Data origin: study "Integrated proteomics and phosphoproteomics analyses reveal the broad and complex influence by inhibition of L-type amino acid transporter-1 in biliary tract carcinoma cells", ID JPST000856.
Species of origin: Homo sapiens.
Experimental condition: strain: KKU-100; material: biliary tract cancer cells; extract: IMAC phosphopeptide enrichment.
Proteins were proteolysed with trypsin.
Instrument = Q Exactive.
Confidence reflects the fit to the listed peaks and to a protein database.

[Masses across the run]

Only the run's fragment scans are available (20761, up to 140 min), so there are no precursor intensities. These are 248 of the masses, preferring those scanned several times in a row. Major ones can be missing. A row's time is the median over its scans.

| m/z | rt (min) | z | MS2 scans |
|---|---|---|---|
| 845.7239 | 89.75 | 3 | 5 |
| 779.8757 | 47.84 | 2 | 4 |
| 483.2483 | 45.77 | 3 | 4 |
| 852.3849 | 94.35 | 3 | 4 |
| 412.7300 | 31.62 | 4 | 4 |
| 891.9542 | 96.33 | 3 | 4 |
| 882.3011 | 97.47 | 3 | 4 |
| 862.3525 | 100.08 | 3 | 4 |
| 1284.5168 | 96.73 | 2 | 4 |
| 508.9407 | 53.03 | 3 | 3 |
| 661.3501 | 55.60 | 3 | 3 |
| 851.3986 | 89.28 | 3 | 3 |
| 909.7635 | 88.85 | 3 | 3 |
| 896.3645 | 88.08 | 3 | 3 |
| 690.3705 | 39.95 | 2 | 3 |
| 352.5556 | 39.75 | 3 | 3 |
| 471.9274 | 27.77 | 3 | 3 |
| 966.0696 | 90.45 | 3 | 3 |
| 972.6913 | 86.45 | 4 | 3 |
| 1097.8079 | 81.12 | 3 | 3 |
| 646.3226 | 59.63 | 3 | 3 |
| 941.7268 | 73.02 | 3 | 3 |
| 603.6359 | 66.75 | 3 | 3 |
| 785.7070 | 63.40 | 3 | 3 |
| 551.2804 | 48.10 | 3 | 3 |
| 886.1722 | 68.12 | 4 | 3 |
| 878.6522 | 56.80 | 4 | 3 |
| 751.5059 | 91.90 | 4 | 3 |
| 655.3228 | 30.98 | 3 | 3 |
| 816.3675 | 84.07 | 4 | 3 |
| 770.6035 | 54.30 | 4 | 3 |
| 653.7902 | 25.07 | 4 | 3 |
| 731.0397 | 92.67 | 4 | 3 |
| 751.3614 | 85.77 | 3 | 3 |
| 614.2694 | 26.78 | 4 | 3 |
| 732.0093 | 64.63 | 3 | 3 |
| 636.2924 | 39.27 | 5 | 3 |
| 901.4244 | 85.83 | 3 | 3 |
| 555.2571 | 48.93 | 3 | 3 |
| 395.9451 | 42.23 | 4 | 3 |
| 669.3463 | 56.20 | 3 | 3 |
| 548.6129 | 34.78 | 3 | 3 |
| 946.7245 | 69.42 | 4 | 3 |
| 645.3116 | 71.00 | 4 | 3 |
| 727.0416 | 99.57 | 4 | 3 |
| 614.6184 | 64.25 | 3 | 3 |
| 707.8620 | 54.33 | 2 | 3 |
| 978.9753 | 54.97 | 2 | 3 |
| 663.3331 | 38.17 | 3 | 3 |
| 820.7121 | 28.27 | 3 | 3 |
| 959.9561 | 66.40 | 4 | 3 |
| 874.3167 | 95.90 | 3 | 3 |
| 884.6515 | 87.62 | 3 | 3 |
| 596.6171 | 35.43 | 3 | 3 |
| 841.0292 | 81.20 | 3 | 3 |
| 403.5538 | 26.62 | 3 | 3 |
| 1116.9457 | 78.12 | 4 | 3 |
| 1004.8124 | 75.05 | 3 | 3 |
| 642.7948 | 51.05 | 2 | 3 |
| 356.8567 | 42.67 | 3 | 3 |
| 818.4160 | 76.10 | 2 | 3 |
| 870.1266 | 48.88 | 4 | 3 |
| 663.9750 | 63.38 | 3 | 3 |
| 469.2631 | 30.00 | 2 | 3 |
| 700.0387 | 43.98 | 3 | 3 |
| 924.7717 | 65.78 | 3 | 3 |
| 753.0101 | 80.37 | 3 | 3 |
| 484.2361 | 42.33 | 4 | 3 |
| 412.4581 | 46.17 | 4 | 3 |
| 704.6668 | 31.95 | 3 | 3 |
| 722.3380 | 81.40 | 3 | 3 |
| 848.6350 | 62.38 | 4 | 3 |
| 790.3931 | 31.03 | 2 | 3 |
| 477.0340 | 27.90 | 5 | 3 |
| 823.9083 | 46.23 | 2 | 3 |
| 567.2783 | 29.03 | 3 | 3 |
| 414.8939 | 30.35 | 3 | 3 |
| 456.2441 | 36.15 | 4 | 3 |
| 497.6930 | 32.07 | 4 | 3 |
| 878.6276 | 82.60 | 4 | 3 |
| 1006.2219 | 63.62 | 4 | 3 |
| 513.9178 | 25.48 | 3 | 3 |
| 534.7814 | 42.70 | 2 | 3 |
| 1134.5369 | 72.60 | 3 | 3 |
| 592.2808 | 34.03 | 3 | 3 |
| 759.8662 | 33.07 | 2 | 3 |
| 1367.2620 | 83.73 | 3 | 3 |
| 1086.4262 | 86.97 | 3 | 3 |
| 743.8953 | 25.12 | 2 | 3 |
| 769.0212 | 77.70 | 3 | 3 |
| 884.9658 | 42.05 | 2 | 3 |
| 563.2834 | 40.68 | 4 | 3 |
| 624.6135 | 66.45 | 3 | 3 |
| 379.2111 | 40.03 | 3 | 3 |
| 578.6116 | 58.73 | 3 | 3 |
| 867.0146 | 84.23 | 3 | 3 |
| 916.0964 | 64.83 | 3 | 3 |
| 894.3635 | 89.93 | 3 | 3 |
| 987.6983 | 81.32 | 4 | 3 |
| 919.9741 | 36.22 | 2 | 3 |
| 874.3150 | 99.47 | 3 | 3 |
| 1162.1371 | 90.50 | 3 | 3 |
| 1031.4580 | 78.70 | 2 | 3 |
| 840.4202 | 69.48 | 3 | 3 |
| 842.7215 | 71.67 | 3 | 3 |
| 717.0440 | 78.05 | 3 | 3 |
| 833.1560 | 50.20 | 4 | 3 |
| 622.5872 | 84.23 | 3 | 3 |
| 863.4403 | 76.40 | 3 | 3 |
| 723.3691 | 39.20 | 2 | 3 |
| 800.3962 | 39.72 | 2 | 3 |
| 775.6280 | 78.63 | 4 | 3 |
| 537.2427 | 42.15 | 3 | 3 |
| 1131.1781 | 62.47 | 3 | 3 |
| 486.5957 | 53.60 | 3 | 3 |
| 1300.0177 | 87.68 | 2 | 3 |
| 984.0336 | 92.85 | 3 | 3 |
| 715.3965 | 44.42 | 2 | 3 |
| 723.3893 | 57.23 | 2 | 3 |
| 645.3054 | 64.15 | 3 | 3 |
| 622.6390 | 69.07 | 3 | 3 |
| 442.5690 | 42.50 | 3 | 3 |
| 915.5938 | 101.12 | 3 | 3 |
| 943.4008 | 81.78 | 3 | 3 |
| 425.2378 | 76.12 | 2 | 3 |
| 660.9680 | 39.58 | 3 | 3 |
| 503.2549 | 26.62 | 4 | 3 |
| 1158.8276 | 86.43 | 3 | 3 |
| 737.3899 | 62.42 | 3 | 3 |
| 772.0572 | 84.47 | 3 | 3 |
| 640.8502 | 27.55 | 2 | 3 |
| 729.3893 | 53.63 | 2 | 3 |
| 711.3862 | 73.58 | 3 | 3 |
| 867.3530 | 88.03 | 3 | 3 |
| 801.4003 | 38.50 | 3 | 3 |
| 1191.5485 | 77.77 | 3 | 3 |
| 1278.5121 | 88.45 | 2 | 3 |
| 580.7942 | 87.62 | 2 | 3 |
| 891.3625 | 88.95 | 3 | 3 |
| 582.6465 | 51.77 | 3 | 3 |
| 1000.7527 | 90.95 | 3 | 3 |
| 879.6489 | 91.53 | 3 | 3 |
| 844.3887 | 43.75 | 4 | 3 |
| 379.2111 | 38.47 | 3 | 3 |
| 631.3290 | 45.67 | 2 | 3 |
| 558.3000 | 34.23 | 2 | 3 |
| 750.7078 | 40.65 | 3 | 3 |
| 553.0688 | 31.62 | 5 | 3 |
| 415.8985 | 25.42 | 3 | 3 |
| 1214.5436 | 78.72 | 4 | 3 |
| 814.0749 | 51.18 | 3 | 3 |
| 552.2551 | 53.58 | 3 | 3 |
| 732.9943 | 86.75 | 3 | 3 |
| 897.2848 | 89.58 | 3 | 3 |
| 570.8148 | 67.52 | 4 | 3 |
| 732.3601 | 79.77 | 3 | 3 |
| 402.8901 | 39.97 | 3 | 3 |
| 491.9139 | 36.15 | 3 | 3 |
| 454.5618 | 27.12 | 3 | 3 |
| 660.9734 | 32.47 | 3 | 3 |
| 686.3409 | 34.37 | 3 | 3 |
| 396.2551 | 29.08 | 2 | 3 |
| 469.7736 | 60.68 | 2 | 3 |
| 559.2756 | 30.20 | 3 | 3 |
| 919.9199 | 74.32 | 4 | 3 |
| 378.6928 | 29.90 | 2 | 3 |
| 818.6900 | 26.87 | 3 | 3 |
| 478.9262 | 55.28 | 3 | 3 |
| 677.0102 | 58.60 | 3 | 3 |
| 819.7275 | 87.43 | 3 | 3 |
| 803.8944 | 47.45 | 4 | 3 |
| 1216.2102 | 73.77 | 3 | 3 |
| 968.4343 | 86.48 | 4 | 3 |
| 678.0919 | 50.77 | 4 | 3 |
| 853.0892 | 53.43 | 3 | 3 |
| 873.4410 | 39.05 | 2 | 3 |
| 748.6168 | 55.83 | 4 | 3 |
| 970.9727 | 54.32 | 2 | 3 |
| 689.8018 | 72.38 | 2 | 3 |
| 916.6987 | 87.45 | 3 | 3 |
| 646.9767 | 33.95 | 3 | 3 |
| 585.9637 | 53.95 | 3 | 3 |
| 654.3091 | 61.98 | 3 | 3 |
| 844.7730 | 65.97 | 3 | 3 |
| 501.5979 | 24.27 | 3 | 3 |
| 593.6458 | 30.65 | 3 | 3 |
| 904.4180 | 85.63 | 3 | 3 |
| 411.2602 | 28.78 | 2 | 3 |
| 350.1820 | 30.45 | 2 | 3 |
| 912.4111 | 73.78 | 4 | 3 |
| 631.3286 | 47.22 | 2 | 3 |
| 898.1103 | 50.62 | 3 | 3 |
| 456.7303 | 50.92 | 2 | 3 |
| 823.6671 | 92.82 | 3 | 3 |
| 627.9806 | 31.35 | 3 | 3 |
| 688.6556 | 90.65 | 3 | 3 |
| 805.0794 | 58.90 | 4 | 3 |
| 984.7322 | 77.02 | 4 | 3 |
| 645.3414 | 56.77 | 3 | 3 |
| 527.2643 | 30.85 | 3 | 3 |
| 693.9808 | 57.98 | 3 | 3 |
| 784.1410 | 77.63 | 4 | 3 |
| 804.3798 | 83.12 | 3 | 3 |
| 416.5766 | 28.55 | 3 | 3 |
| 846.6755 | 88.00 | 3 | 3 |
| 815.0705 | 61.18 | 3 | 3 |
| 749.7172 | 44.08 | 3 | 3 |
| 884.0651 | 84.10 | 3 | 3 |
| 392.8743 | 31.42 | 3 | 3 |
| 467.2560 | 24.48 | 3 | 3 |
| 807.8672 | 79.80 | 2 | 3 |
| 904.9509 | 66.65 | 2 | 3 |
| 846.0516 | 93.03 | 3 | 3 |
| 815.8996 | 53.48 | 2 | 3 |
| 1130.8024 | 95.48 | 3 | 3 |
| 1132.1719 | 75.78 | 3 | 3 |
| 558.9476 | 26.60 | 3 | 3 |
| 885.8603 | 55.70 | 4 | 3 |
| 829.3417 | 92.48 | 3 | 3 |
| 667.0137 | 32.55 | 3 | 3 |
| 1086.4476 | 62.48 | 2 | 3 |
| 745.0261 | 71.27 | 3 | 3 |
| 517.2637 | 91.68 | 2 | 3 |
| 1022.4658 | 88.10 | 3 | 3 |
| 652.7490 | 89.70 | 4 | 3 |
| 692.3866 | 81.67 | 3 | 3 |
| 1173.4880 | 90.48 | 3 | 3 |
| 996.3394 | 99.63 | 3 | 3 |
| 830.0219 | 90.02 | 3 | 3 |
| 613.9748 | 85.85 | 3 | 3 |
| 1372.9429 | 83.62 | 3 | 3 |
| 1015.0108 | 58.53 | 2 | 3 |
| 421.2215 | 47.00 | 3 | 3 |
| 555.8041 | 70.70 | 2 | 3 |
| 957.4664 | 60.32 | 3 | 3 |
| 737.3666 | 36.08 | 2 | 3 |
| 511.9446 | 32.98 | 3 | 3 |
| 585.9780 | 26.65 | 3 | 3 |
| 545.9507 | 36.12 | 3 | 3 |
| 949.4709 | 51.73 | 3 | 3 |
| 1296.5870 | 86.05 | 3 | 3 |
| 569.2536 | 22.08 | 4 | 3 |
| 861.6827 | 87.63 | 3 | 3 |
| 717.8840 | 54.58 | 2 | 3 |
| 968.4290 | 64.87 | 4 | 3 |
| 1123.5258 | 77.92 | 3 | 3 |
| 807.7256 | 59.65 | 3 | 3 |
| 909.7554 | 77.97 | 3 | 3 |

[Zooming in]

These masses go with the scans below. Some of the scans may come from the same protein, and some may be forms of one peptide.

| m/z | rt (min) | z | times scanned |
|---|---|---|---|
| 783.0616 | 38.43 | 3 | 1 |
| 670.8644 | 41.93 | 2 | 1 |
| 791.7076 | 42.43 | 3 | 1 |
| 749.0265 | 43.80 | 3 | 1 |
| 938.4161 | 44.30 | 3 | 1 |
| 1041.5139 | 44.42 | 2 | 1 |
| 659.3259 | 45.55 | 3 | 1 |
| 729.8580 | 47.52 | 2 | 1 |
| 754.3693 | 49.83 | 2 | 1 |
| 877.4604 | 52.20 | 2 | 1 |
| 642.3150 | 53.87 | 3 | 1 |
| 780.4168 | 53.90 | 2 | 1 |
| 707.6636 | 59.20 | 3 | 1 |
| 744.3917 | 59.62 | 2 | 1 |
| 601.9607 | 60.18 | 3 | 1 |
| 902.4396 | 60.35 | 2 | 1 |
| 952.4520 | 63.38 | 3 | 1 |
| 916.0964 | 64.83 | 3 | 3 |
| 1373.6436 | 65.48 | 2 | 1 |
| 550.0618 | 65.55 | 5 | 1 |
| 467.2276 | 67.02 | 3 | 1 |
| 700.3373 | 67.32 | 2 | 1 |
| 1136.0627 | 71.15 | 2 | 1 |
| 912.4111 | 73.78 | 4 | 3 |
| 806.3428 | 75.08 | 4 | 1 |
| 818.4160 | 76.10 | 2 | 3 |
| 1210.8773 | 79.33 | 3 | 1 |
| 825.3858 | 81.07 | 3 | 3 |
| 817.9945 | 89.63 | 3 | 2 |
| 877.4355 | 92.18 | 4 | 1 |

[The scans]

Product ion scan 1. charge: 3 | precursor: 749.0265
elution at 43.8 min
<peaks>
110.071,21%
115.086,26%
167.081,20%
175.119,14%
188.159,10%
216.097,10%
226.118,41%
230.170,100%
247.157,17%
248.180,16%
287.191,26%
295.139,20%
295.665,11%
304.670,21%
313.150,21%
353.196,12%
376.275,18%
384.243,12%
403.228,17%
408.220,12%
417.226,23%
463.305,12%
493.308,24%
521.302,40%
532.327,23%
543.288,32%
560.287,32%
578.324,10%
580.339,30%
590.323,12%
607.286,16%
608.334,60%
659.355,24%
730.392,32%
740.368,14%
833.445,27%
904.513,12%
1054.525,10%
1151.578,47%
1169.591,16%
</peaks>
Best match: (tmt)-GPHSPQVPSQVQS(ph)PM(ox)TSR
How sure: 85%
Other possibilities: none
Source protein: Signal-induced proliferation-associated 1-like protein 1 (SIPA1L1, O43166)
Fragment annotation: whole tag at 230.170, b4 at 608.334, b3 at 521.302, y5-CH4SO at 543.288, a4 at 580.339, b6 at 833.445, b1 at 287.191, a3 at 493.308, b6^2 at 417.226, int(SPQ) at 313.150, imm H at 110.071, b4^2 at 304.670, y5-H2O^2 at 295.139, y5 at 607.286, y1 at 175.119, b5^2 at 353.196, b6-H2O^2 at 408.220, b4-H2O at 590.323, b2 at 384.243, b4-H2O^2 at 295.665

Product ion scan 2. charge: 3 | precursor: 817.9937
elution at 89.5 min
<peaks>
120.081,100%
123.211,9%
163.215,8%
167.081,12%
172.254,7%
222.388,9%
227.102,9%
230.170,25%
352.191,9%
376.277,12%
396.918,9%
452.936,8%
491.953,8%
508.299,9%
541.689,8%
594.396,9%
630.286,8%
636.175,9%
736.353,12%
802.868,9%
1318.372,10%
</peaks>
Best match: none found

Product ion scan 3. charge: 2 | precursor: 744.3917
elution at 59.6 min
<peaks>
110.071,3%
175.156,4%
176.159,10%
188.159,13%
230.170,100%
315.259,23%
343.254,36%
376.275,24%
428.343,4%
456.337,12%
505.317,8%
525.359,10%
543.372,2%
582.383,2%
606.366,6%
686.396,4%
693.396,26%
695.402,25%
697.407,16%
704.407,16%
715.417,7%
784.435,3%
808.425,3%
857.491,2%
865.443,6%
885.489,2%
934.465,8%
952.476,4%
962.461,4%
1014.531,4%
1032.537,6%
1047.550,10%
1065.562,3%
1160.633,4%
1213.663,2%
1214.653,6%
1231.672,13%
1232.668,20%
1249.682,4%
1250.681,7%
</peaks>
Best match: (tmt)-LLS(ph)GDSTEK(tmt)
How sure: 99%
Other possibilities: none
Source protein: Microtubule-associated serine/threonine-protein kinase 2 (MAST2, Q6P0Q8)
Fragment annotation: whole tag at 230.170, b1 at 343.254, y4 at 693.396, precursor-H3PO4^2 at 695.402, y1 at 376.275, a1 at 315.259, b5-H3PO4 at 697.407, b2 at 456.337, b3-H3PO4 at 525.359, y8-H3PO4 at 1047.550, y7-H3PO4 at 934.465, y2 at 505.317, y6 at 865.443, y3 at 606.366, a2 at 428.343, b8-H3PO4 at 1014.531, b6-H3PO4 at 784.435, y5 at 808.425, b7-H3PO4 at 885.489, b4-H3PO4 at 582.383

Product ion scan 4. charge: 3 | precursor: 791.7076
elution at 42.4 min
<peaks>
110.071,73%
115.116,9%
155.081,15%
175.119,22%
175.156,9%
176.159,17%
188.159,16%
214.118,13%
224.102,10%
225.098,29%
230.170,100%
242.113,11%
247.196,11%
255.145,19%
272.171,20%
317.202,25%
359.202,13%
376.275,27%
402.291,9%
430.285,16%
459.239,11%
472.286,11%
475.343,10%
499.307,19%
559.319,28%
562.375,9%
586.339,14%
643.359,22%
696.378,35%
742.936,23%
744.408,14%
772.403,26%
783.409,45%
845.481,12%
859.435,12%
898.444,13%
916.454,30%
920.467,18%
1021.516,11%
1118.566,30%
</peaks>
Best match: (tmt)-SLS(ph)SGESGPGSPTHSHSLSPR
How sure: 65%
Other possibilities: (tmt)-SLSS(ph)GESGPGSPTHSHSLSPR, probability 25%; (tmt)-SLSSGES(ph)GPGSPTHSHSLSPR, probability 5%
Source protein: Microtubule-associated serine/threonine-protein kinase 2 (MAST2, Q6P0Q8)
Fragment annotation (top candidate): whole tag at 230.170, imm H at 110.071, y7 at 783.409, y6 at 696.378, b8-H3PO4 at 916.454, y10 at 1118.566, int(HS) at 225.098, y5 at 559.319, b6-H3PO4 at 772.403, b1 at 317.202, b5-H3PO4 at 643.359, y1 at 175.119, y2 at 272.171, y2-NH3 at 255.145, b3-H3PO4 at 499.307, y8 at 920.467, b2 at 430.285, int(GP) at 155.081, b4-H3PO4 at 586.339, y3 at 359.202, b7-H3PO4 at 859.435, int(SGP) at 242.113, y9 at 1021.516, y4 at 472.286, int(SGP-H2O) at 224.102, a2 at 402.291

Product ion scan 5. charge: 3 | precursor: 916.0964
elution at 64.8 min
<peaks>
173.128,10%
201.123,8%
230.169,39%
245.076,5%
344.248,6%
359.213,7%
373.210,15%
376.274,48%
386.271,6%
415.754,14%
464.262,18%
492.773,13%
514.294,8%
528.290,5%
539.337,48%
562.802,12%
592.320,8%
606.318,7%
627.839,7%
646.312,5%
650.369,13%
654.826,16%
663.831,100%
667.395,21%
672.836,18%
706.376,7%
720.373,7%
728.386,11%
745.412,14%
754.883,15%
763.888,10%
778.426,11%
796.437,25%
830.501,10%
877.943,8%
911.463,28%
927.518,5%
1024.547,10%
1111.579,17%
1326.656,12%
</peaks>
Best match: (tmt)-RTGSNIS(ph)GASS(ph)DISLDEQYK(tmt)
How sure: 40%
Other possibilities: (tmt)-RTGSNIS(ph)GASSDIS(ph)LDEQYK(tmt), probability 35%; (tmt)-RTGSNIS(ph)GAS(ph)SDISLDEQYK(tmt), probability 25%
Source protein: Oxysterol-binding protein 1 (OSBP, P22059)
Fragment annotation (top candidate): y2 at 539.337, y1 at 376.274, whole tag at 230.169, y5 at 911.463, y4 at 796.437, y3 at 667.395, b7-H3PO4^2 at 464.262, y7 at 1111.579, b5^2 at 373.210, b5 at 745.412, y3-NH3 at 650.369, b8-H3PO4^2 at 492.773, b5-NH3 at 728.386, y4-H2O at 778.426, y6 at 1024.547, int(IS-CO) at 173.128, int(IS) at 201.123, b1 at 386.271, b9-H3PO4^2 at 528.290, int(DE) at 245.076, b7-H3PO4 at 927.518

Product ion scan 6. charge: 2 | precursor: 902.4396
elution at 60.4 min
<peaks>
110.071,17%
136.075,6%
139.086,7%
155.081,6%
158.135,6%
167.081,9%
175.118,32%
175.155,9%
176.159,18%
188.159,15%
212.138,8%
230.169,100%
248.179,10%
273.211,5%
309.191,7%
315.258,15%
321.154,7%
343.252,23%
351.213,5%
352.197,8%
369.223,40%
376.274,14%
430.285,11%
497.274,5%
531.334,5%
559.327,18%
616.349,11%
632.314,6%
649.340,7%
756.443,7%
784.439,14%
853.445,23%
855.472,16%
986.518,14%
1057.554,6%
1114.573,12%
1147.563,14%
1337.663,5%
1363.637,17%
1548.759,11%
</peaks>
Best match: (tmt)-LSEGPAAMAGPGS(ph)PPR
How sure: 99%
Other possibilities: none
Source protein: AP-4 complex accessory subunit RUSC2 (RUSC2, Q8N2Y8)
Fragment annotation: whole tag at 230.169, y3 at 369.223, y1 at 175.118, precursor-H3PO4^2 at 853.445, b1 at 343.252, b3 at 559.327, y15-H3PO4 at 1363.637, b7 at 855.472, a1 at 315.258, b8 at 986.518, y13-H3PO4 at 1147.563, b6 at 784.439, b10 at 1114.573, b4 at 616.349, b2 at 430.285, y3-NH3 at 352.197, a6 at 756.443, y7-H3PO4 at 649.340, int(GP) at 155.081, b9 at 1057.554, y3-H2O at 351.213, b13-H3PO4 at 1337.663, a3 at 531.334

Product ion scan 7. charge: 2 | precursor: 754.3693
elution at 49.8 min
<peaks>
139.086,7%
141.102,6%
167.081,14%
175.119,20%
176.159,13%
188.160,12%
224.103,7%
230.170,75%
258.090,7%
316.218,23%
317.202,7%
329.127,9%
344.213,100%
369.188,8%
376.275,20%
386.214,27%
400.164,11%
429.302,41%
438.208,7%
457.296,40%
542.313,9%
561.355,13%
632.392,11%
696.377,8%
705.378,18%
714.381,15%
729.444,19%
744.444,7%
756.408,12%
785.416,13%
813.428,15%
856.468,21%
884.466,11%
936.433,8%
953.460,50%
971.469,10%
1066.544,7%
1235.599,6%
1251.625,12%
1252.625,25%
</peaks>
Best match: (tmt)-NIPC(cam)AAVS(ph)PNR
How sure: 99%
Other possibilities: none
Source protein: Krueppel-like factor 10 (KLF10, Q13118)
Fragment annotation: b1 at 344.213, whole tag at 230.170, y9-H3PO4 at 953.460, a2 at 429.302, b2 at 457.296, y3 at 386.214, a1 at 316.218, y1 at 175.119, precursor-H3PO4^2 at 705.378, b4 at 714.381, b5 at 785.416, int(PC(cam)AA) at 400.164, int(PC(cam)A) at 329.127, y3-NH3 at 369.188, int(PC(cam)) at 258.090, y10-H3PO4 at 1066.544

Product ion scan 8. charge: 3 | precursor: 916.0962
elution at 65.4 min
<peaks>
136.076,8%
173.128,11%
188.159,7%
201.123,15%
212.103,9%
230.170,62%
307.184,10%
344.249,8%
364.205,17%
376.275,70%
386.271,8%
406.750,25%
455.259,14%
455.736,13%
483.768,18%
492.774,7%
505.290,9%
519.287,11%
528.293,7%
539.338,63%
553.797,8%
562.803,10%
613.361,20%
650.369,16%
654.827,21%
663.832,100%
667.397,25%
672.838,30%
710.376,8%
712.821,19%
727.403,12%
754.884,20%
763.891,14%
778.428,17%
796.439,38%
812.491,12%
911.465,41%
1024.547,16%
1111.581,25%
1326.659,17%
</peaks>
Best match: (tmt)-RTGS(ph)NISGASS(ph)DISLDEQYK(tmt)
How sure: 40%
Other possibilities: (tmt)-RTGS(ph)NISGAS(ph)SDISLDEQYK(tmt), probability 25%; (tmt)-RT(ph)GSNISGASS(ph)DISLDEQYK(tmt), probability 20%; (tmt)-RT(ph)GSNISGAS(ph)SDISLDEQYK(tmt), probability 10%
Source protein: Oxysterol-binding protein 1 (OSBP, P22059)
Fragment annotation (top candidate): y1 at 376.275, y2 at 539.338, whole tag at 230.170, y5 at 911.465, y4 at 796.439, y3 at 667.397, y7 at 1111.581, b4-H3PO4 at 613.361, b12-H3PO4^2 at 712.821, y4-H2O at 778.428, b5-H3PO4^2 at 364.205, y6 at 1024.547, y3-NH3 at 650.369, int(IS) at 201.123, b5-H3PO4 at 727.403, int(IS-CO) at 173.128, b4-H3PO4^2 at 307.184, b1 at 386.271, imm Y at 136.076, b8-H3PO4^2 at 492.774, b9-H3PO4^2 at 528.293

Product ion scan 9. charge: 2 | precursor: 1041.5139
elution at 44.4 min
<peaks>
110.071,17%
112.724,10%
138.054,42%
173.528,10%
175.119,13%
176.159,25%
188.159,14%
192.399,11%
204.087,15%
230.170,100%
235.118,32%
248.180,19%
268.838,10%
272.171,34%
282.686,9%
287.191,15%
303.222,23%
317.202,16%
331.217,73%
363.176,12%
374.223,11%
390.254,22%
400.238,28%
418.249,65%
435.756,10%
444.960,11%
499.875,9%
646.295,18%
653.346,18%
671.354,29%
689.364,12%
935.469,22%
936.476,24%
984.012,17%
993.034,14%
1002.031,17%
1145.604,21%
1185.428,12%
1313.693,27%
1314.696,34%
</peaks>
Best match: (tmt)-TSPSS(ph)PAPLPHQEATPR
How sure: 65%
Other possibilities: (tmt)-TSPS(ph)SPAPLPHQEATPR, probability 20%
Source protein: Anion exchange protein 2 (SLC4A2, P04920)
Fragment annotation (top candidate): whole tag at 230.170, b1 at 331.217, b2 at 418.249, y2 at 272.171, y12 13C at 1314.696, int(PH) at 235.118, b5-H3PO4 at 671.354, b2-H2O at 400.238, y12 at 1313.693, y8 13C at 936.476, a1 at 303.222, y8 at 935.469, a2 at 390.254, y10 at 1145.604, imm H at 110.071, y1 at 175.119, int(PHQ) at 363.176

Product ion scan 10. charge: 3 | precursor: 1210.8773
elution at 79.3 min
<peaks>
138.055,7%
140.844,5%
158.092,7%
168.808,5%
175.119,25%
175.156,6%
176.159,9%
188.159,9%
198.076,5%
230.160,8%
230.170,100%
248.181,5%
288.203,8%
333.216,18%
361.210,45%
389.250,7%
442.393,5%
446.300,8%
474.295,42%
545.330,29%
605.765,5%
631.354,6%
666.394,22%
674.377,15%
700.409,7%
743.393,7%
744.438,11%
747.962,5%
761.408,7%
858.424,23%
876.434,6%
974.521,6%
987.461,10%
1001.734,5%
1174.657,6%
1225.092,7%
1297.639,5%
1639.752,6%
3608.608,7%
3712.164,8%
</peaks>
Best match: (tmt)-MLAESDES(ph)GDEESVS(ph)QTDK(tmt)TELQNTLR
How sure: 30%
Other possibilities: (tmt)-MLAESDES(ph)GDEES(ph)VSQTDK(tmt)TELQNTLR, probability 25%; (tmt)-MLAESDES(ph)GDEESVSQT(ph)DK(tmt)TELQNTLR, probability 20%; (tmt)-MLAESDESGDEES(ph)VS(ph)QTDK(tmt)TELQNTLR, probability 10%
Source protein: Oxysterol-binding protein 1 (OSBP, P22059)
Fragment annotation (top candidate): whole tag at 230.170, b1 at 361.210, b2 at 474.295, b3 at 545.330, y1 at 175.119, b6-H2O at 858.424, y9^2 at 666.394, a1 at 333.216, b4 at 674.377, y6 at 744.438, b7-H2O at 987.461, a2 at 446.300, y2 at 288.203, b5-H2O at 743.393, b5 at 761.408, y3 at 389.250, y1-NH3 at 158.092, y8 at 974.521, y5 at 631.354, b6 at 876.434

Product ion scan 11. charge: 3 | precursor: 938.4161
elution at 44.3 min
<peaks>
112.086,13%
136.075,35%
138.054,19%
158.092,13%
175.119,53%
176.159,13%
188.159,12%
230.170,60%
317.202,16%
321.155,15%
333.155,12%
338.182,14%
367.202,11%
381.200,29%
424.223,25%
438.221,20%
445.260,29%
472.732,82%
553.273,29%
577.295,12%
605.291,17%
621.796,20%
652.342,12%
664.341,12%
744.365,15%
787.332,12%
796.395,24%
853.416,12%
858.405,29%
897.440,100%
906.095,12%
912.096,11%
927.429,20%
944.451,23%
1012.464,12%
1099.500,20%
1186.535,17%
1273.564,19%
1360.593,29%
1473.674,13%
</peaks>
Best match: (tmt)-SQC(cam)RNS(ph)PSNLSSSSDTGSVGGTYR
How sure: 99%
Other possibilities: none
Source protein: Signal-induced proliferation-associated 1-like protein 1 (SIPA1L1, O43166)
Fragment annotation: y9 at 897.440, b6-H3PO4^2 at 472.732, whole tag at 230.170, y1 at 175.119, imm Y at 136.075, b4^2 at 381.200, y5 at 553.273, y14 at 1360.593, b5-NH3 at 858.405, b2 at 445.260, y8 at 796.395, b6-H3PO4 at 944.451, y11 at 1099.500, b5^2 at 438.221, b9-H3PO4^2 at 621.796, y13 at 1273.564, y12 at 1186.535, b3 at 605.291, b1 at 317.202, y2-NH3 at 321.155, b4-NH3 at 744.365, y2 at 338.182, y1-NH3 at 158.092, y15 at 1473.674, imm R-NH3 at 112.086, a3 at 577.295, y10 at 1012.464, y6 at 652.342

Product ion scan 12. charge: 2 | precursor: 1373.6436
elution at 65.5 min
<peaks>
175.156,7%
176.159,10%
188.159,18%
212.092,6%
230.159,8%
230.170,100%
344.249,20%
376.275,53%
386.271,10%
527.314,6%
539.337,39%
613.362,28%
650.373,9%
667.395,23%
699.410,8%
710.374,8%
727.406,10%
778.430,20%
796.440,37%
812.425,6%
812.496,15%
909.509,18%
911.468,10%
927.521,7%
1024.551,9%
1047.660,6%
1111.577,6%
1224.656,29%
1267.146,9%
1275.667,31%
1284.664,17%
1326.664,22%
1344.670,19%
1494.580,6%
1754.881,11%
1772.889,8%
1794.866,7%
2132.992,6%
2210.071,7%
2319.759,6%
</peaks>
Best match: (tmt)-RTGS(ph)NISGASS(ph)DISLDEQYK(tmt)
How sure: 30%
Other possibilities: (tmt)-RTGS(ph)NISGAS(ph)SDISLDEQYK(tmt), probability 20%; (tmt)-RTGSNIS(ph)GASS(ph)DISLDEQYK(tmt), probability 15%; (tmt)-RTGSNIS(ph)GAS(ph)SDISLDEQYK(tmt), probability 10%
Source protein: Oxysterol-binding protein 1 (OSBP, P22059), if the peptide is right
Fragment annotation (top candidate): whole tag at 230.170, y1 at 376.275, y2 at 539.337, y4 at 796.440, y8 at 1224.656, b4-H3PO4 at 613.362, y3 at 667.395, y4-H2O at 778.430, b5-H3PO4 at 727.406, b1 at 386.271, y5 at 911.468, y3-NH3 at 650.373, y6 at 1024.551, b7-H3PO4 at 927.521, b3-NH3 at 527.314, y7 at 1111.577

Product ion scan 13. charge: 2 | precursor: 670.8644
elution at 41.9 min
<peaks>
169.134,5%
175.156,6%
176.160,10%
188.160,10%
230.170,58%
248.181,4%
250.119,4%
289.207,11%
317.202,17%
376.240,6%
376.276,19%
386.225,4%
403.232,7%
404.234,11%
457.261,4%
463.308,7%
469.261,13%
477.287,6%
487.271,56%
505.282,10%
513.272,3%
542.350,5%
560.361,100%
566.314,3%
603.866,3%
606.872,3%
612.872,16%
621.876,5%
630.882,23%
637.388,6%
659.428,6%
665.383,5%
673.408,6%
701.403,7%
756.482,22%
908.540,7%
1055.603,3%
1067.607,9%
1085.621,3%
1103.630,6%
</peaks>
Best match: (tmt)-SST(ph)PVPSK(tmt)
How sure: 98%
Other possibilities: none
Source protein: Protein ECT2 (ECT2, Q9H8V3)
Fragment annotation: y3 at 560.361, whole tag at 230.170, b3-H3PO4 at 487.271, y5 at 756.482, y1 at 376.276, b1 at 317.202, a1 at 289.207, b2 at 404.234, y2 at 463.308, y4 at 659.428, a2 at 376.240, y3-H2O at 542.350, precursor-H3PO4^2 at 621.876, b2-H2O at 386.225

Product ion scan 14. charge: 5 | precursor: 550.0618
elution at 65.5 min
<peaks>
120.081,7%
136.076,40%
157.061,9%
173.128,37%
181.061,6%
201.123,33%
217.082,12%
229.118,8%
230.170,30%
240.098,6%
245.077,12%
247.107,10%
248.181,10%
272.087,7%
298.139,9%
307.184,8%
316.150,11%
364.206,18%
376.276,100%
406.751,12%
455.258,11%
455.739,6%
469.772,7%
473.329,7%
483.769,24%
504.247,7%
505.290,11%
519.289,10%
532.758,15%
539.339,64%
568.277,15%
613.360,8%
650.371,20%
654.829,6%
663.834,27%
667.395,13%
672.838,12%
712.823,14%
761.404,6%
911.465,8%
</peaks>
Best match: (tmt)-RTGS(ph)NIS(ph)GASSDISLDEQYK(tmt)
How sure: 65%
Other possibilities: (tmt)-RT(ph)GSNIS(ph)GASSDISLDEQYK(tmt), probability 30%
Source protein: Oxysterol-binding protein 1 (OSBP, P22059)
Fragment annotation (top candidate): y1 at 376.276, y2 at 539.339, imm Y at 136.076, int(IS-CO) at 173.128, int(IS) at 201.123, whole tag at 230.170, y3-NH3 at 650.371, b5-H3PO4^2 at 364.206, b9-H3PO4^2 at 568.277, b8-H3PO4^2 at 532.758, b12-H3PO4^2 at 712.823, y3 at 667.395, int(DE) at 245.077, int(DE-CO) at 217.082, int(SDI) at 316.150, int(SDI-H2O) at 298.139, int(DI) at 229.118, b4-H3PO4^2 at 307.184, y5 at 911.465, b4-H3PO4 at 613.360, b7-H3PO4^2 at 504.247

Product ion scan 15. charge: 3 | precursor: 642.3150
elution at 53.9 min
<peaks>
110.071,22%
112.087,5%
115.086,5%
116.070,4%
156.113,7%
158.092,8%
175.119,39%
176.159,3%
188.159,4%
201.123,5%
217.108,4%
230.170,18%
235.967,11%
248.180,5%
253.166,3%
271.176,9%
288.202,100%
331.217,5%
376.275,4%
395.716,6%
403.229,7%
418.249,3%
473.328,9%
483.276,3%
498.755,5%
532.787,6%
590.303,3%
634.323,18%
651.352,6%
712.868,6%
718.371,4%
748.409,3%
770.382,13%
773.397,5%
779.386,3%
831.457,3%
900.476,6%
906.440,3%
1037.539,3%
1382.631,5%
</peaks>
Best match: (tmt)-TSTDRHS(ph)LSLDDIR
How sure: 99%
Other possibilities: none
Source protein: FERM domain-containing protein 6 (FRMD6, Q96NE9)
Fragment annotation: y2 at 288.202, y1 at 175.119, imm H at 110.071, b4 at 634.323, whole tag at 230.170, b12-H3PO4^2 at 770.382, y2-NH3 at 271.176, y1-NH3 at 158.092, y3 at 403.229, b5^2 at 395.716, b11-H3PO4^2 at 712.868, y8-H3PO4 at 900.476, b5-NH3 at 773.397, imm R-NH3 at 112.087, b7-H3PO4^2 at 498.755, b1 at 331.217, int(LS) at 201.123, y6 at 718.371, y7 at 831.457, b2 at 418.249, y9-H3PO4 at 1037.539

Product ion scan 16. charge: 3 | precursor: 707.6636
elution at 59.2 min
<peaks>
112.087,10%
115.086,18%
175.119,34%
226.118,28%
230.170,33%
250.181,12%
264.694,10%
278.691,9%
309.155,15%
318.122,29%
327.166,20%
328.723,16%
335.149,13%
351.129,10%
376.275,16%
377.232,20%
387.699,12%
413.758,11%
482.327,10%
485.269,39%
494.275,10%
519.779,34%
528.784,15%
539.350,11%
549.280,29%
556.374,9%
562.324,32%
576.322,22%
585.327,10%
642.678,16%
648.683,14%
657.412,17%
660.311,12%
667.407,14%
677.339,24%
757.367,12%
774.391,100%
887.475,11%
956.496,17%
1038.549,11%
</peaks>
Best match: (tmt)-LRGQS(ph)TDS(ph)LPQTIC(cam)R
How sure: 95%
Other possibilities: none
Source protein: FERM domain-containing protein 6 (FRMD6, Q96NE9)
Fragment annotation: y6 at 774.391, b7-H3PO4^2 at 485.269, y1 at 175.119, whole tag at 230.170, y4 at 549.280, y2-NH3 at 318.122, int(PQ) at 226.118, y5 at 677.339, int(PQT) at 327.166, b5-H3PO4^2 at 377.232, y8-H3PO4 at 956.496, int(PQT-H2O) at 309.155, b4-NH3 at 667.407, y2 at 335.149, y5-NH3 at 660.311, y6-NH3 at 757.367, b2^2 at 250.181, y6^2 at 387.699, y7 at 887.475, b3-NH3 at 539.350, imm R-NH3 at 112.087, b2-NH3 at 482.327, b3^2 at 278.691, b3 at 556.374

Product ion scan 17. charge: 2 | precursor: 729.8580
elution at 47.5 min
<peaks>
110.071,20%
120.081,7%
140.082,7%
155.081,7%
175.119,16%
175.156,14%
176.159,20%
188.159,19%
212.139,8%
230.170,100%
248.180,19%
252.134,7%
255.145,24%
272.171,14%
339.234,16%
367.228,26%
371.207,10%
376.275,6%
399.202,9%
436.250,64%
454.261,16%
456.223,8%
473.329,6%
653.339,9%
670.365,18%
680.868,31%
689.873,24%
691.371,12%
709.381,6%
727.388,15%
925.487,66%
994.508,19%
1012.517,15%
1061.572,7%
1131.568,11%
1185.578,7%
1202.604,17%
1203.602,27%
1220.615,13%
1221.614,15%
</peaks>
Best match: (tmt)-HS(ph)PTGPPGFPR
How sure: 98%
Other possibilities: none
Source protein: RNA-binding protein 10 (RBM10, P98175)
Fragment annotation: whole tag at 230.170, y9 at 925.487, b2-H3PO4 at 436.250, precursor-H3PO4^2 at 680.868, b1 at 367.228, y2-NH3 at 255.145, imm H at 110.071, y10-H3PO4 at 994.508, y6 at 670.365, a1 at 339.234, y1 at 175.119, y7 at 727.388, y2 at 272.171, b5-H3PO4 at 691.371, y6-NH3 at 653.339, int(PPGF) at 399.202, int(GP) at 155.081, int(GPP) at 252.134, imm F at 120.081

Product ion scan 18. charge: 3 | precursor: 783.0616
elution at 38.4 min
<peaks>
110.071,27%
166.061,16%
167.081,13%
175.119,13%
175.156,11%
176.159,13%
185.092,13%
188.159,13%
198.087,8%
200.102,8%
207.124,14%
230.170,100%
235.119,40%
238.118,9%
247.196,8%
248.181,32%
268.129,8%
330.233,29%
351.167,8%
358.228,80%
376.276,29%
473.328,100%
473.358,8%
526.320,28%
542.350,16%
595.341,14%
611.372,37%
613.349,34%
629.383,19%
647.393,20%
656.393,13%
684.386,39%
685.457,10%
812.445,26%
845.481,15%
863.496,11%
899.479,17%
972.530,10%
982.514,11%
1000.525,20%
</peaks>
Best match: (tmt)-QPASAQSTPSTTPHSS(ph)PK(tmt)
How sure: 90%
Other possibilities: none
Source protein: Putative monooxygenase p33MONOX (KIAA1191, Q96A73)
Fragment annotation: y2 at 473.328, whole tag at 230.170, b1 at 358.228, int(PH) at 235.119, b5 at 684.386, b4 at 613.349, y1 at 376.276, a1 at 330.233, b3 at 526.320, imm H at 110.071, b6 at 812.445, b8 at 1000.525, y4-H3PO4 at 629.383, b7 at 899.479, y3-H3PO4 at 542.350, int(PH-CO) at 207.124, b4-H2O at 595.341, int(PS-H2O) at 167.081, int(PS) at 185.092, a5 at 656.393, b8-H2O at 982.514, y6-H3PO4 at 863.496, a8 at 972.530, int(AQ) at 200.102

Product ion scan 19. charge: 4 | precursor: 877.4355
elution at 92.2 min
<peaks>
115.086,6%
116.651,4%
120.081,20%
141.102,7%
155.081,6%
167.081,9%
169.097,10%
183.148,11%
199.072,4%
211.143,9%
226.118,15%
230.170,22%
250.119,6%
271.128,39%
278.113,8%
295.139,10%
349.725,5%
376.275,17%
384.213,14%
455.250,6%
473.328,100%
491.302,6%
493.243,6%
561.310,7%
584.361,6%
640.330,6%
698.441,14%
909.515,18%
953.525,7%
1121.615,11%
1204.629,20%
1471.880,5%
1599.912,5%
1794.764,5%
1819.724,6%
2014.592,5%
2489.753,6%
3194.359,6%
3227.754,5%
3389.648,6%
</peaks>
Best match: no confident match

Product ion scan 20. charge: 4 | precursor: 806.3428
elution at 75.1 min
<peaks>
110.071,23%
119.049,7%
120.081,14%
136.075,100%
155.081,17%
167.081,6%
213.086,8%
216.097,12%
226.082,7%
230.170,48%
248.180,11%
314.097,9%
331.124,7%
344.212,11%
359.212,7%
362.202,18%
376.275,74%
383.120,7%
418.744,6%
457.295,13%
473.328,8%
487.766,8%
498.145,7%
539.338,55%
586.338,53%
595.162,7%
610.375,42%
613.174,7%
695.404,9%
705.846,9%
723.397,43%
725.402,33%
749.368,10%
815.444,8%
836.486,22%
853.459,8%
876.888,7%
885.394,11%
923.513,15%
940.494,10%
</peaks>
Best match: (tmt)-NLEHLSS(ph)FS(ph)SDEDDPGYSQDAYK(tmt)
How sure: 25%
Other possibilities: (tmt)-NLEHLSS(ph)FSS(ph)DEDDPGYSQDAYK(tmt), probability 25%; (tmt)-NLEHLSSFS(ph)S(ph)DEDDPGYSQDAYK(tmt), probability 15%; (tmt)-NLEHLSS(ph)FSSDEDDPGY(ph)SQDAYK(tmt), probability 10%
Source protein: Glutamine and serine-rich protein 1 (QSER1, Q2KHR3), if the peptide is right
Fragment annotation (top candidate): imm Y at 136.075, y1 at 376.275, y2 at 539.338, b3 at 586.338, whole tag at 230.170, b4 at 723.397, y3 at 610.375, y4 at 725.402, imm H at 110.071, b5 at 836.486, b4^2 at 362.202, int(PG) at 155.081, b6 at 923.513, imm F at 120.081, b2 at 457.295, int(SQ) at 216.097, b1 at 344.212, y6 at 940.494, a4 at 695.404, y5 at 853.459, int(DP) at 213.086, int(SQD) at 331.124, b5^2 at 418.744

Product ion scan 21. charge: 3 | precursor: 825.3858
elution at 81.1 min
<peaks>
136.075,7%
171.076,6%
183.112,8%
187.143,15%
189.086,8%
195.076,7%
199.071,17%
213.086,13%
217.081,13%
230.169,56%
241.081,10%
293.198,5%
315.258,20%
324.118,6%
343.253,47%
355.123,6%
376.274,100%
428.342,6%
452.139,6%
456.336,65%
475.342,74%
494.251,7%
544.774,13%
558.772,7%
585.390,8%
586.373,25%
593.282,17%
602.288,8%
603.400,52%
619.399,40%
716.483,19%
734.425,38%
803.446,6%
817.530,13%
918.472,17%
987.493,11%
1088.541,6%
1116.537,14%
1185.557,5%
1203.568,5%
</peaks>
Best match: (tmt)-IIYDS(ph)DSES(ph)EETLQVK(tmt)
How sure: 45%
Other possibilities: (tmt)-IIYDS(ph)DS(ph)ESEETLQVK(tmt), probability 40%; (tmt)-IIYDSDS(ph)ES(ph)EETLQVK(tmt), probability 15%
Source protein: Replication factor C subunit 1 (RFC1, P35251)
Fragment annotation (top candidate): y1 at 376.274, y2 at 475.342, b2 at 456.336, whole tag at 230.169, y3 at 603.400, b1 at 343.253, b3 at 619.399, b4 at 734.425, y3-NH3 at 586.373, a1 at 315.258, y4 at 716.483, b6-H3PO4 at 918.472, int(SE-H2O) at 199.071, int(SE) at 217.081, y5 at 817.530, int(SE-CO) at 189.086, y3-H2O at 585.390, imm Y at 136.075, a2 at 428.342, b5-H3PO4 at 803.446

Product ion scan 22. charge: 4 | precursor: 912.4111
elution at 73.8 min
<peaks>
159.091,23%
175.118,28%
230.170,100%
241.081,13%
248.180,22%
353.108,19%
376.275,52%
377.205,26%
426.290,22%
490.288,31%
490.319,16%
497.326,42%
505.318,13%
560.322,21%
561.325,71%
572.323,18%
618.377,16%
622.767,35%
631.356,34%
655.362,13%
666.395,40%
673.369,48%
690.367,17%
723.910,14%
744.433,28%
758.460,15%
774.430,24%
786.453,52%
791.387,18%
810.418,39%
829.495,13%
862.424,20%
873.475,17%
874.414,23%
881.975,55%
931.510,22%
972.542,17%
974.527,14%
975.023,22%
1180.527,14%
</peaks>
Best match: (tmt)-M(ox)LAES(ph)DES(ph)GDEESVSQTDK(tmt)TELQNTLR
How sure: 85%
Other possibilities: (tmt)-M(ox)LAES(ph)DESGDEES(ph)VSQTDK(tmt)TELQNTLR, probability 10%
Source protein: Oxysterol-binding protein 1 (OSBP, P22059)
Fragment annotation (top candidate): whole tag at 230.170, b3 at 561.325, y13^2 at 881.975, b3-CH4SO at 497.326, y9^2 at 666.395, y5 at 631.356, b2 at 490.288, y1 at 175.118, y6 at 744.433, b1 at 377.205, y11^2 at 774.430, b6-H3PO4 at 874.414, y14^2 at 931.510, y15^2 at 975.023, b2-CH4SO at 426.290, b4 at 690.367, y7 at 873.475, y10^2 at 723.910, y8 at 974.527

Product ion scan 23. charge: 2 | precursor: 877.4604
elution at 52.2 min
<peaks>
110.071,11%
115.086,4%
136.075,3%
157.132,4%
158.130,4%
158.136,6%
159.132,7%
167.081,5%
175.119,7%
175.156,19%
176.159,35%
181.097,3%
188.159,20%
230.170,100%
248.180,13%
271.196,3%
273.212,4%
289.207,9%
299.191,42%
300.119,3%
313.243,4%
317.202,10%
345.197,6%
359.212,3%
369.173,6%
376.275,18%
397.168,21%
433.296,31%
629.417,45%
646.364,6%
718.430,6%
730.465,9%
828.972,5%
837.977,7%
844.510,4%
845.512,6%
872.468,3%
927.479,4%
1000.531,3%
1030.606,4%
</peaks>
Best match: (tmt)-S(ph)PTESVNTPVGK(tmt)
How sure: 98%
Other possibilities: none
Source protein: MAP kinase-activating death domain protein (MADD, Q8WXG6)
Fragment annotation: whole tag at 230.170, y4 at 629.417, y2 at 433.296, b1 at 397.168, y1 at 376.275, y5 at 730.465, a1 at 369.173, y6 at 844.510, y8 at 1030.606

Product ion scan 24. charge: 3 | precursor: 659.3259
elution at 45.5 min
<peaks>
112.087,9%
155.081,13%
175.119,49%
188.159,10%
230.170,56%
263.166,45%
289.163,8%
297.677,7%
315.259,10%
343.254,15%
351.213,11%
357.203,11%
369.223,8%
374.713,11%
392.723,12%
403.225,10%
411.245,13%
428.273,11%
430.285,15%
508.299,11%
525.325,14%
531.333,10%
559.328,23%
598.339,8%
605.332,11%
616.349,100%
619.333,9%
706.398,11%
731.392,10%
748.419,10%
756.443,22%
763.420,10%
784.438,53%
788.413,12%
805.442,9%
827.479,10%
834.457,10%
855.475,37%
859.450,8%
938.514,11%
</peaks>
Relative to scan 6, the neutral mass is about 172.09 Da heavier. Recurring here: scan 6's b1, b2, b3, b4, b6, b7 and y1.
Best match: (tmt)-LSEGPAAM(ox)AGPGS(ph)PPRR
How sure: 99%
Other possibilities: none
Source protein: AP-4 complex accessory subunit RUSC2 (RUSC2, Q8N2Y8)
Fragment annotation: b4 at 616.349, whole tag at 230.170, b6 at 784.438, y1 at 175.119, y4^2 at 263.166, b7 at 855.475, b3 at 559.328, a6 at 756.443, b1 at 343.254, b2 at 430.285, y4 at 525.325, y3-NH3 at 411.245, int(GP) at 155.081, b8-CH4SO at 938.514, y7-H3PO4^2 at 374.713, y3 at 428.273, y4-NH3 at 508.299, int(PPR) at 351.213, a1 at 315.259, y7-H3PO4 at 748.419, a7 at 827.479, a3 at 531.333, y8-H3PO4^2 at 403.225, imm R-NH3 at 112.087, y8-H3PO4 at 805.442, b4-H2O at 598.339, y5-H3PO4^2 at 297.677

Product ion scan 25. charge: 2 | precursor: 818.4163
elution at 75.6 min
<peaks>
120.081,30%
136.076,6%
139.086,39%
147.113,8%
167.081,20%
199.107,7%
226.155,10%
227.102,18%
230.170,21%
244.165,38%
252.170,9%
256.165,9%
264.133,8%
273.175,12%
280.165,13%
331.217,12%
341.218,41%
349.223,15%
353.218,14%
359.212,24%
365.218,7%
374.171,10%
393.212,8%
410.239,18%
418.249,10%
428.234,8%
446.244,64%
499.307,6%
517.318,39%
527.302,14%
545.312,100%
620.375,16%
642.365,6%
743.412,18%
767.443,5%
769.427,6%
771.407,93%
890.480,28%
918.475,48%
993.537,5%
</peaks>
Best match: (tmt)-EVQQGEEFERR
How sure: 90%
Other possibilities: none
Source protein: Adenylate kinase isoenzyme 1 (AK1, P00568)
Fragment annotation: b5 at 771.407, imm F at 120.081, b1 at 359.212, whole tag at 230.170, y2 at 331.217

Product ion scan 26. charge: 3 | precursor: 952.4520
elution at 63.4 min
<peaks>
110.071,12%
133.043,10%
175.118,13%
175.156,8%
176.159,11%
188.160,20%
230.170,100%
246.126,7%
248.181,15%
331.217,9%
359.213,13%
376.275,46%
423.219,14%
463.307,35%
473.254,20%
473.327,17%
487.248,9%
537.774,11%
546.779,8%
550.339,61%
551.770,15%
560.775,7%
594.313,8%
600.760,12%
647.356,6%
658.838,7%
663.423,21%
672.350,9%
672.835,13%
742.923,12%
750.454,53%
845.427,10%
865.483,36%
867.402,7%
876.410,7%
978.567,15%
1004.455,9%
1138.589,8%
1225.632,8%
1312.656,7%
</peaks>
Best match: (tmt)-ESSRSS(ph)QEIETSSC(cam)LDSLSSK(tmt)
How sure: 55%
Other possibilities: (tmt)-ESSRS(ph)SQEIETSSC(cam)LDSLSSK(tmt), probability 25%; (tmt)-ESS(ph)RSSQEIETSSC(cam)LDSLSSK(tmt), probability 10%; (tmt)-ES(ph)SRSSQEIETSSC(cam)LDSLSSK(tmt), probability 10%
Source protein: Signal-induced proliferation-associated 1-like protein 1 (SIPA1L1, O43166)
Fragment annotation (top candidate): whole tag at 230.170, y3 at 550.339, y5 at 750.454, y1 at 376.275, y6 at 865.483, y2 at 463.307, y4 at 663.423, b8-H3PO4^2 at 551.770, y7 at 978.567, b6-H3PO4^2 at 423.219, b10-H3PO4^2 at 672.835, b1 at 359.213, b8^2 at 600.760, imm C(cam) at 133.043, b6-H3PO4 at 845.427, b7-H3PO4^2 at 487.248, b16-H3PO4^2 at 1004.455, b4-NH3 at 672.350, a1 at 331.217, y9 at 1225.632, y8 at 1138.589, y10 at 1312.656

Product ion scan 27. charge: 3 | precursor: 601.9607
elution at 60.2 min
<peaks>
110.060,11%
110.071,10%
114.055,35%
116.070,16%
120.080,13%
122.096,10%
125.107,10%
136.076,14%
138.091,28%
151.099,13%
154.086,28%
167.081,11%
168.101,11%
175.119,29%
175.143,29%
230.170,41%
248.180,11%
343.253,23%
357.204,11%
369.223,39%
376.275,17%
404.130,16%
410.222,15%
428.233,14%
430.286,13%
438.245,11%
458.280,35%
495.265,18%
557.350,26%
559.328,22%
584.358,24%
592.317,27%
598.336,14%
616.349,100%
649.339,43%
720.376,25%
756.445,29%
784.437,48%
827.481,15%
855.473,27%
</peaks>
The same neutral mass as scan 6, in a different charge state and at about the same time. Recurring here: scan 6's b1, b2, b3, b4, b6, b7, y1 and y3.
Best match: (tmt)-LSEGPAAMAGPGS(ph)PPR
How sure: 99%
Other possibilities: none
Source protein: AP-4 complex accessory subunit RUSC2 (RUSC2, Q8N2Y8)
Fragment annotation: b4 at 616.349, b6 at 784.437, y7-H3PO4 at 649.339, whole tag at 230.170, y3 at 369.223, y1 at 175.119, a6 at 756.445, y6-H3PO4 at 592.317, b7 at 855.473, y8-H3PO4 at 720.376, b1 at 343.253, b3 at 559.328, y5-H3PO4 at 495.265, a7 at 827.481, b4-H2O at 598.336, b2 at 430.286, y4-H3PO4 at 438.245

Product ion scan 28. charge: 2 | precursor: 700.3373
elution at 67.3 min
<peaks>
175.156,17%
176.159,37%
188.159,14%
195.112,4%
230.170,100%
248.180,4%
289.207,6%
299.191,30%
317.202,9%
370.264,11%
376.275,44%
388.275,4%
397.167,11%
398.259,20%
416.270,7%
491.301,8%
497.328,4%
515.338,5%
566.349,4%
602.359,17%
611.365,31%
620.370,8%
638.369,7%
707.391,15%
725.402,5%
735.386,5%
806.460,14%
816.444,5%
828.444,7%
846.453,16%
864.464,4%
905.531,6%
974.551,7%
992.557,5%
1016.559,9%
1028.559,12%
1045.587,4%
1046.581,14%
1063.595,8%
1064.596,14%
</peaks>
Best match: (tmt)-S(ph)VVS(ph)FDK(tmt)
How sure: 99%
Other possibilities: none
Source protein: Scaffold attachment factor B1 (SAFB, Q15424)
Fragment annotation: whole tag at 230.170, y1 at 376.275, b2-H3PO4 at 398.259, y4-H3PO4 at 707.391, y5-H3PO4 at 806.460, b1 at 397.167, y2 at 491.301, y3-H2O at 620.370, y3 at 638.369, y6-H3PO4 at 905.531, b3-H3PO4 at 497.328

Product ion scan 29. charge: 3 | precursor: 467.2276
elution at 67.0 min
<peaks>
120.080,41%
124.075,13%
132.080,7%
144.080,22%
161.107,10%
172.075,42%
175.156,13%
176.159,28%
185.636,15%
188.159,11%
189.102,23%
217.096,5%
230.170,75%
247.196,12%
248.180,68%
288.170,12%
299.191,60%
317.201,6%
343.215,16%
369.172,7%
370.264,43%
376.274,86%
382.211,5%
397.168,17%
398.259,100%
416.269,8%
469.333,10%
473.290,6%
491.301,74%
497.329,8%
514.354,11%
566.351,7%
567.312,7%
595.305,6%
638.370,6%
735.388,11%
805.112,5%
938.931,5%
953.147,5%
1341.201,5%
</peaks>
The same neutral mass as scan 28, in a different charge state and at about the same time. Shared peaks include scan 28's b1, y1, y2 and y3.
Best match: (tmt)-S(ph)VVS(ph)FDK(tmt)
How sure: 99%
Other possibilities: none
Source protein: Scaffold attachment factor B1 (SAFB, Q15424)
Fragment annotation: b2-H3PO4 at 398.259, y1 at 376.274, whole tag at 230.170, y2 at 491.301, imm F at 120.080, b1 at 397.168, b3-H3PO4 at 497.329, a3 at 567.312, a1 at 369.172, y2-H2O at 473.290, b3 at 595.305, y3 at 638.370

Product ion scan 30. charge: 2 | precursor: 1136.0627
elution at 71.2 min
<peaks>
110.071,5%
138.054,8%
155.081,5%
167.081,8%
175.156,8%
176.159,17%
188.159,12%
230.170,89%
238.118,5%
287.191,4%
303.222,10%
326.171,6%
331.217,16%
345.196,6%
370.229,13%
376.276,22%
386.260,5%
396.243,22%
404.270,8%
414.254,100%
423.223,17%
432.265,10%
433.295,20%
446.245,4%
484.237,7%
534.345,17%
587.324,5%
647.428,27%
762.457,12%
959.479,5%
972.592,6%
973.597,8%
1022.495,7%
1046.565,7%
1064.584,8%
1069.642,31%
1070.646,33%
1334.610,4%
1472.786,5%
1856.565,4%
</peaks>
Best match: (tmt)-TTPTM(ox)S(ph)EEPPLDLTGK(tmt)
How sure: 45%
Other possibilities: (tmt)-TTPT(ph)M(ox)SEEPPLDLTGK(tmt), probability 45%; (tmt)-TT(ph)PTM(ox)SEEPPLDLTGK(tmt), probability 10%
Source protein: Signal-induced proliferation-associated 1-like protein 3 (SIPA1L3, O60292)
Fragment annotation (top candidate): b2-H2O at 414.254, whole tag at 230.170, y8 13C at 1070.646, y8 at 1069.642, y4 at 647.428, y1 at 376.276, y2 at 433.295, int(PPLD) at 423.223, y3 at 534.345, b1 at 331.217, y5 at 762.457, b2 at 432.265, a1 at 303.222, a2 at 404.270, int(PLD) at 326.171, y7 at 972.592

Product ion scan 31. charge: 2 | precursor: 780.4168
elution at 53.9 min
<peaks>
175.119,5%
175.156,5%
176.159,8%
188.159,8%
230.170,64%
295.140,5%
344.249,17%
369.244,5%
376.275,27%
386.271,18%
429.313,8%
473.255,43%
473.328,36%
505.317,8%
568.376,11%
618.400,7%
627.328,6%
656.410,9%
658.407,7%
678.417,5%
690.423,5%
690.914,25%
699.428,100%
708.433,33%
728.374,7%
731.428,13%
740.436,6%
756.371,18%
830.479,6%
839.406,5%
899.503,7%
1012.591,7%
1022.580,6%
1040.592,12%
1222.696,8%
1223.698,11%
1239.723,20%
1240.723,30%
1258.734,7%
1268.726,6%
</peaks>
Best match: (tmt)-RLS(ph)M(ox)EIEK(tmt)
How sure: 90%
Other possibilities: none
Source protein: Merlin (NF2, P35240)
Fragment annotation: whole tag at 230.170, y1 at 376.275, b1 at 386.271, precursor-H3PO4^2 at 731.428, b3-H3PO4 at 568.376, y2 at 505.317, y3 at 618.400, y5-CH4SO at 830.479

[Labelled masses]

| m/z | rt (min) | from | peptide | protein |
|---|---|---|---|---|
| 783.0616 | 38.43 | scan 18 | (tmt)-QPASAQSTPSTTPHSS(ph)PK(tmt) | KIAA1191 |
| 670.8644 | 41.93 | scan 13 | (tmt)-SST(ph)PVPSK(tmt) | ECT2 |
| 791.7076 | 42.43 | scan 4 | (tmt)-SLS(ph)SGESGPGSPTHSHSLSPR (site uncertain) | MAST2 |
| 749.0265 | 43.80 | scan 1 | (tmt)-GPHSPQVPSQVQS(ph)PM(ox)TSR | SIPA1L1 |
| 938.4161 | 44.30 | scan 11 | (tmt)-SQC(cam)RNS(ph)PSNLSSSSDTGSVGGTYR | SIPA1L1 |
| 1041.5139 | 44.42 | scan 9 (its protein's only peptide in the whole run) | (tmt)-TSPSS(ph)PAPLPHQEATPR (site uncertain) | SLC4A2 (rests on one peptide) |
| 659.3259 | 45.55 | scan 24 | (tmt)-LSEGPAAM(ox)AGPGS(ph)PPRR | RUSC2 |
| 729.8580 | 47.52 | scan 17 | (tmt)-HS(ph)PTGPPGFPR | RBM10 |
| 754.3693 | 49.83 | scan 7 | (tmt)-NIPC(cam)AAVS(ph)PNR | KLF10 |
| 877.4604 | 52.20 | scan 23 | (tmt)-S(ph)PTESVNTPVGK(tmt) | MADD |
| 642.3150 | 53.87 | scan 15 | (tmt)-TSTDRHS(ph)LSLDDIR | FRMD6 |
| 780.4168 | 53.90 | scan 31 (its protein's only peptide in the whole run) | (tmt)-RLS(ph)M(ox)EIEK(tmt) | NF2 (rests on one peptide) |
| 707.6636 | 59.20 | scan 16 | (tmt)-LRGQS(ph)TDS(ph)LPQTIC(cam)R | FRMD6 |
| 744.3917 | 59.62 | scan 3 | (tmt)-LLS(ph)GDSTEK(tmt) | MAST2 |
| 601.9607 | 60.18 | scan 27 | (tmt)-LSEGPAAMAGPGS(ph)PPR | RUSC2 |
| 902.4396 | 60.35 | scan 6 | (tmt)-LSEGPAAMAGPGS(ph)PPR | RUSC2 |
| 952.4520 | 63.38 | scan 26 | (tmt)-ESSRSS(ph)QEIETSSC(cam)LDSLSSK(tmt) (site uncertain) | SIPA1L1 |
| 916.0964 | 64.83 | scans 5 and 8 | (tmt)-RTGSNIS(ph)GASS(ph)DISLDEQYK(tmt) (site uncertain) | OSBP |
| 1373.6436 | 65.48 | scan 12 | (tmt)-RTGS(ph)NISGASS(ph)DISLDEQYK(tmt) (only a guess) | OSBP, if the peptide is right |
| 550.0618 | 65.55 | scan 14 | (tmt)-RTGS(ph)NIS(ph)GASSDISLDEQYK(tmt) (site uncertain) | OSBP |
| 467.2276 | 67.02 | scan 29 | (tmt)-S(ph)VVS(ph)FDK(tmt) | SAFB |
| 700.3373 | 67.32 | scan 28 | (tmt)-S(ph)VVS(ph)FDK(tmt) | SAFB |
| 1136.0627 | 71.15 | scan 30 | (tmt)-TTPTM(ox)S(ph)EEPPLDLTGK(tmt) (site uncertain) | SIPA1L3 |
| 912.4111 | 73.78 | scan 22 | (tmt)-M(ox)LAES(ph)DES(ph)GDEESVSQTDK(tmt)TELQNTLR (site uncertain) | OSBP |
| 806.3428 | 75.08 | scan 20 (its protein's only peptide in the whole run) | (tmt)-NLEHLSS(ph)FS(ph)SDEDDPGYSQDAYK(tmt) (only a guess) | QSER1, if the peptide is right (rests on one peptide) |
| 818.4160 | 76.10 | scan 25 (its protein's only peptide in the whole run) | (tmt)-EVQQGEEFERR | AK1 (rests on one peptide) |
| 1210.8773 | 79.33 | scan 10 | (tmt)-MLAESDES(ph)GDEESVS(ph)QTDK(tmt)TELQNTLR (site uncertain) | OSBP |
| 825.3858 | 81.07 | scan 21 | (tmt)-IIYDS(ph)DSES(ph)EETLQVK(tmt) (site uncertain) | RFC1 |
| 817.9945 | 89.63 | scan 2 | not assigned | - |
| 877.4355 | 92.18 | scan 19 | not assigned | - |

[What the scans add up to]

- Scans 1, 11 and 26: 3 peptides of Signal-induced proliferation-associated 1-like protein 1 (SIPA1L1, O43166). These scans cover residues 92-112, 1075-1092 and 1144-1167 of its 1804 residues.
- Scans 3 and 4: 2 peptides of Microtubule-associated serine/threonine-protein kinase 2 (MAST2, Q6P0Q8). These scans cover residues 1030-1038 and 1254-1274 of its 1798 residues.
- Scans 5, 8, 10, 14 and 22: 2 peptides of Oxysterol-binding protein 1 (OSBP, P22059). These scans cover residues 186-212 and 376-395 of its 807 residues. Scan 12 may belong here too.
- Scans 6, 24 and 27: 2 peptides of AP-4 complex accessory subunit RUSC2 (RUSC2, Q8N2Y8). These scans cover residues 524-540 of its 1516 residues.
- Scans 15 and 16: 2 peptides of FERM domain-containing protein 6 (FRMD6, Q96NE9). These scans cover residues 518-532 and 536-549 of its 622 residues.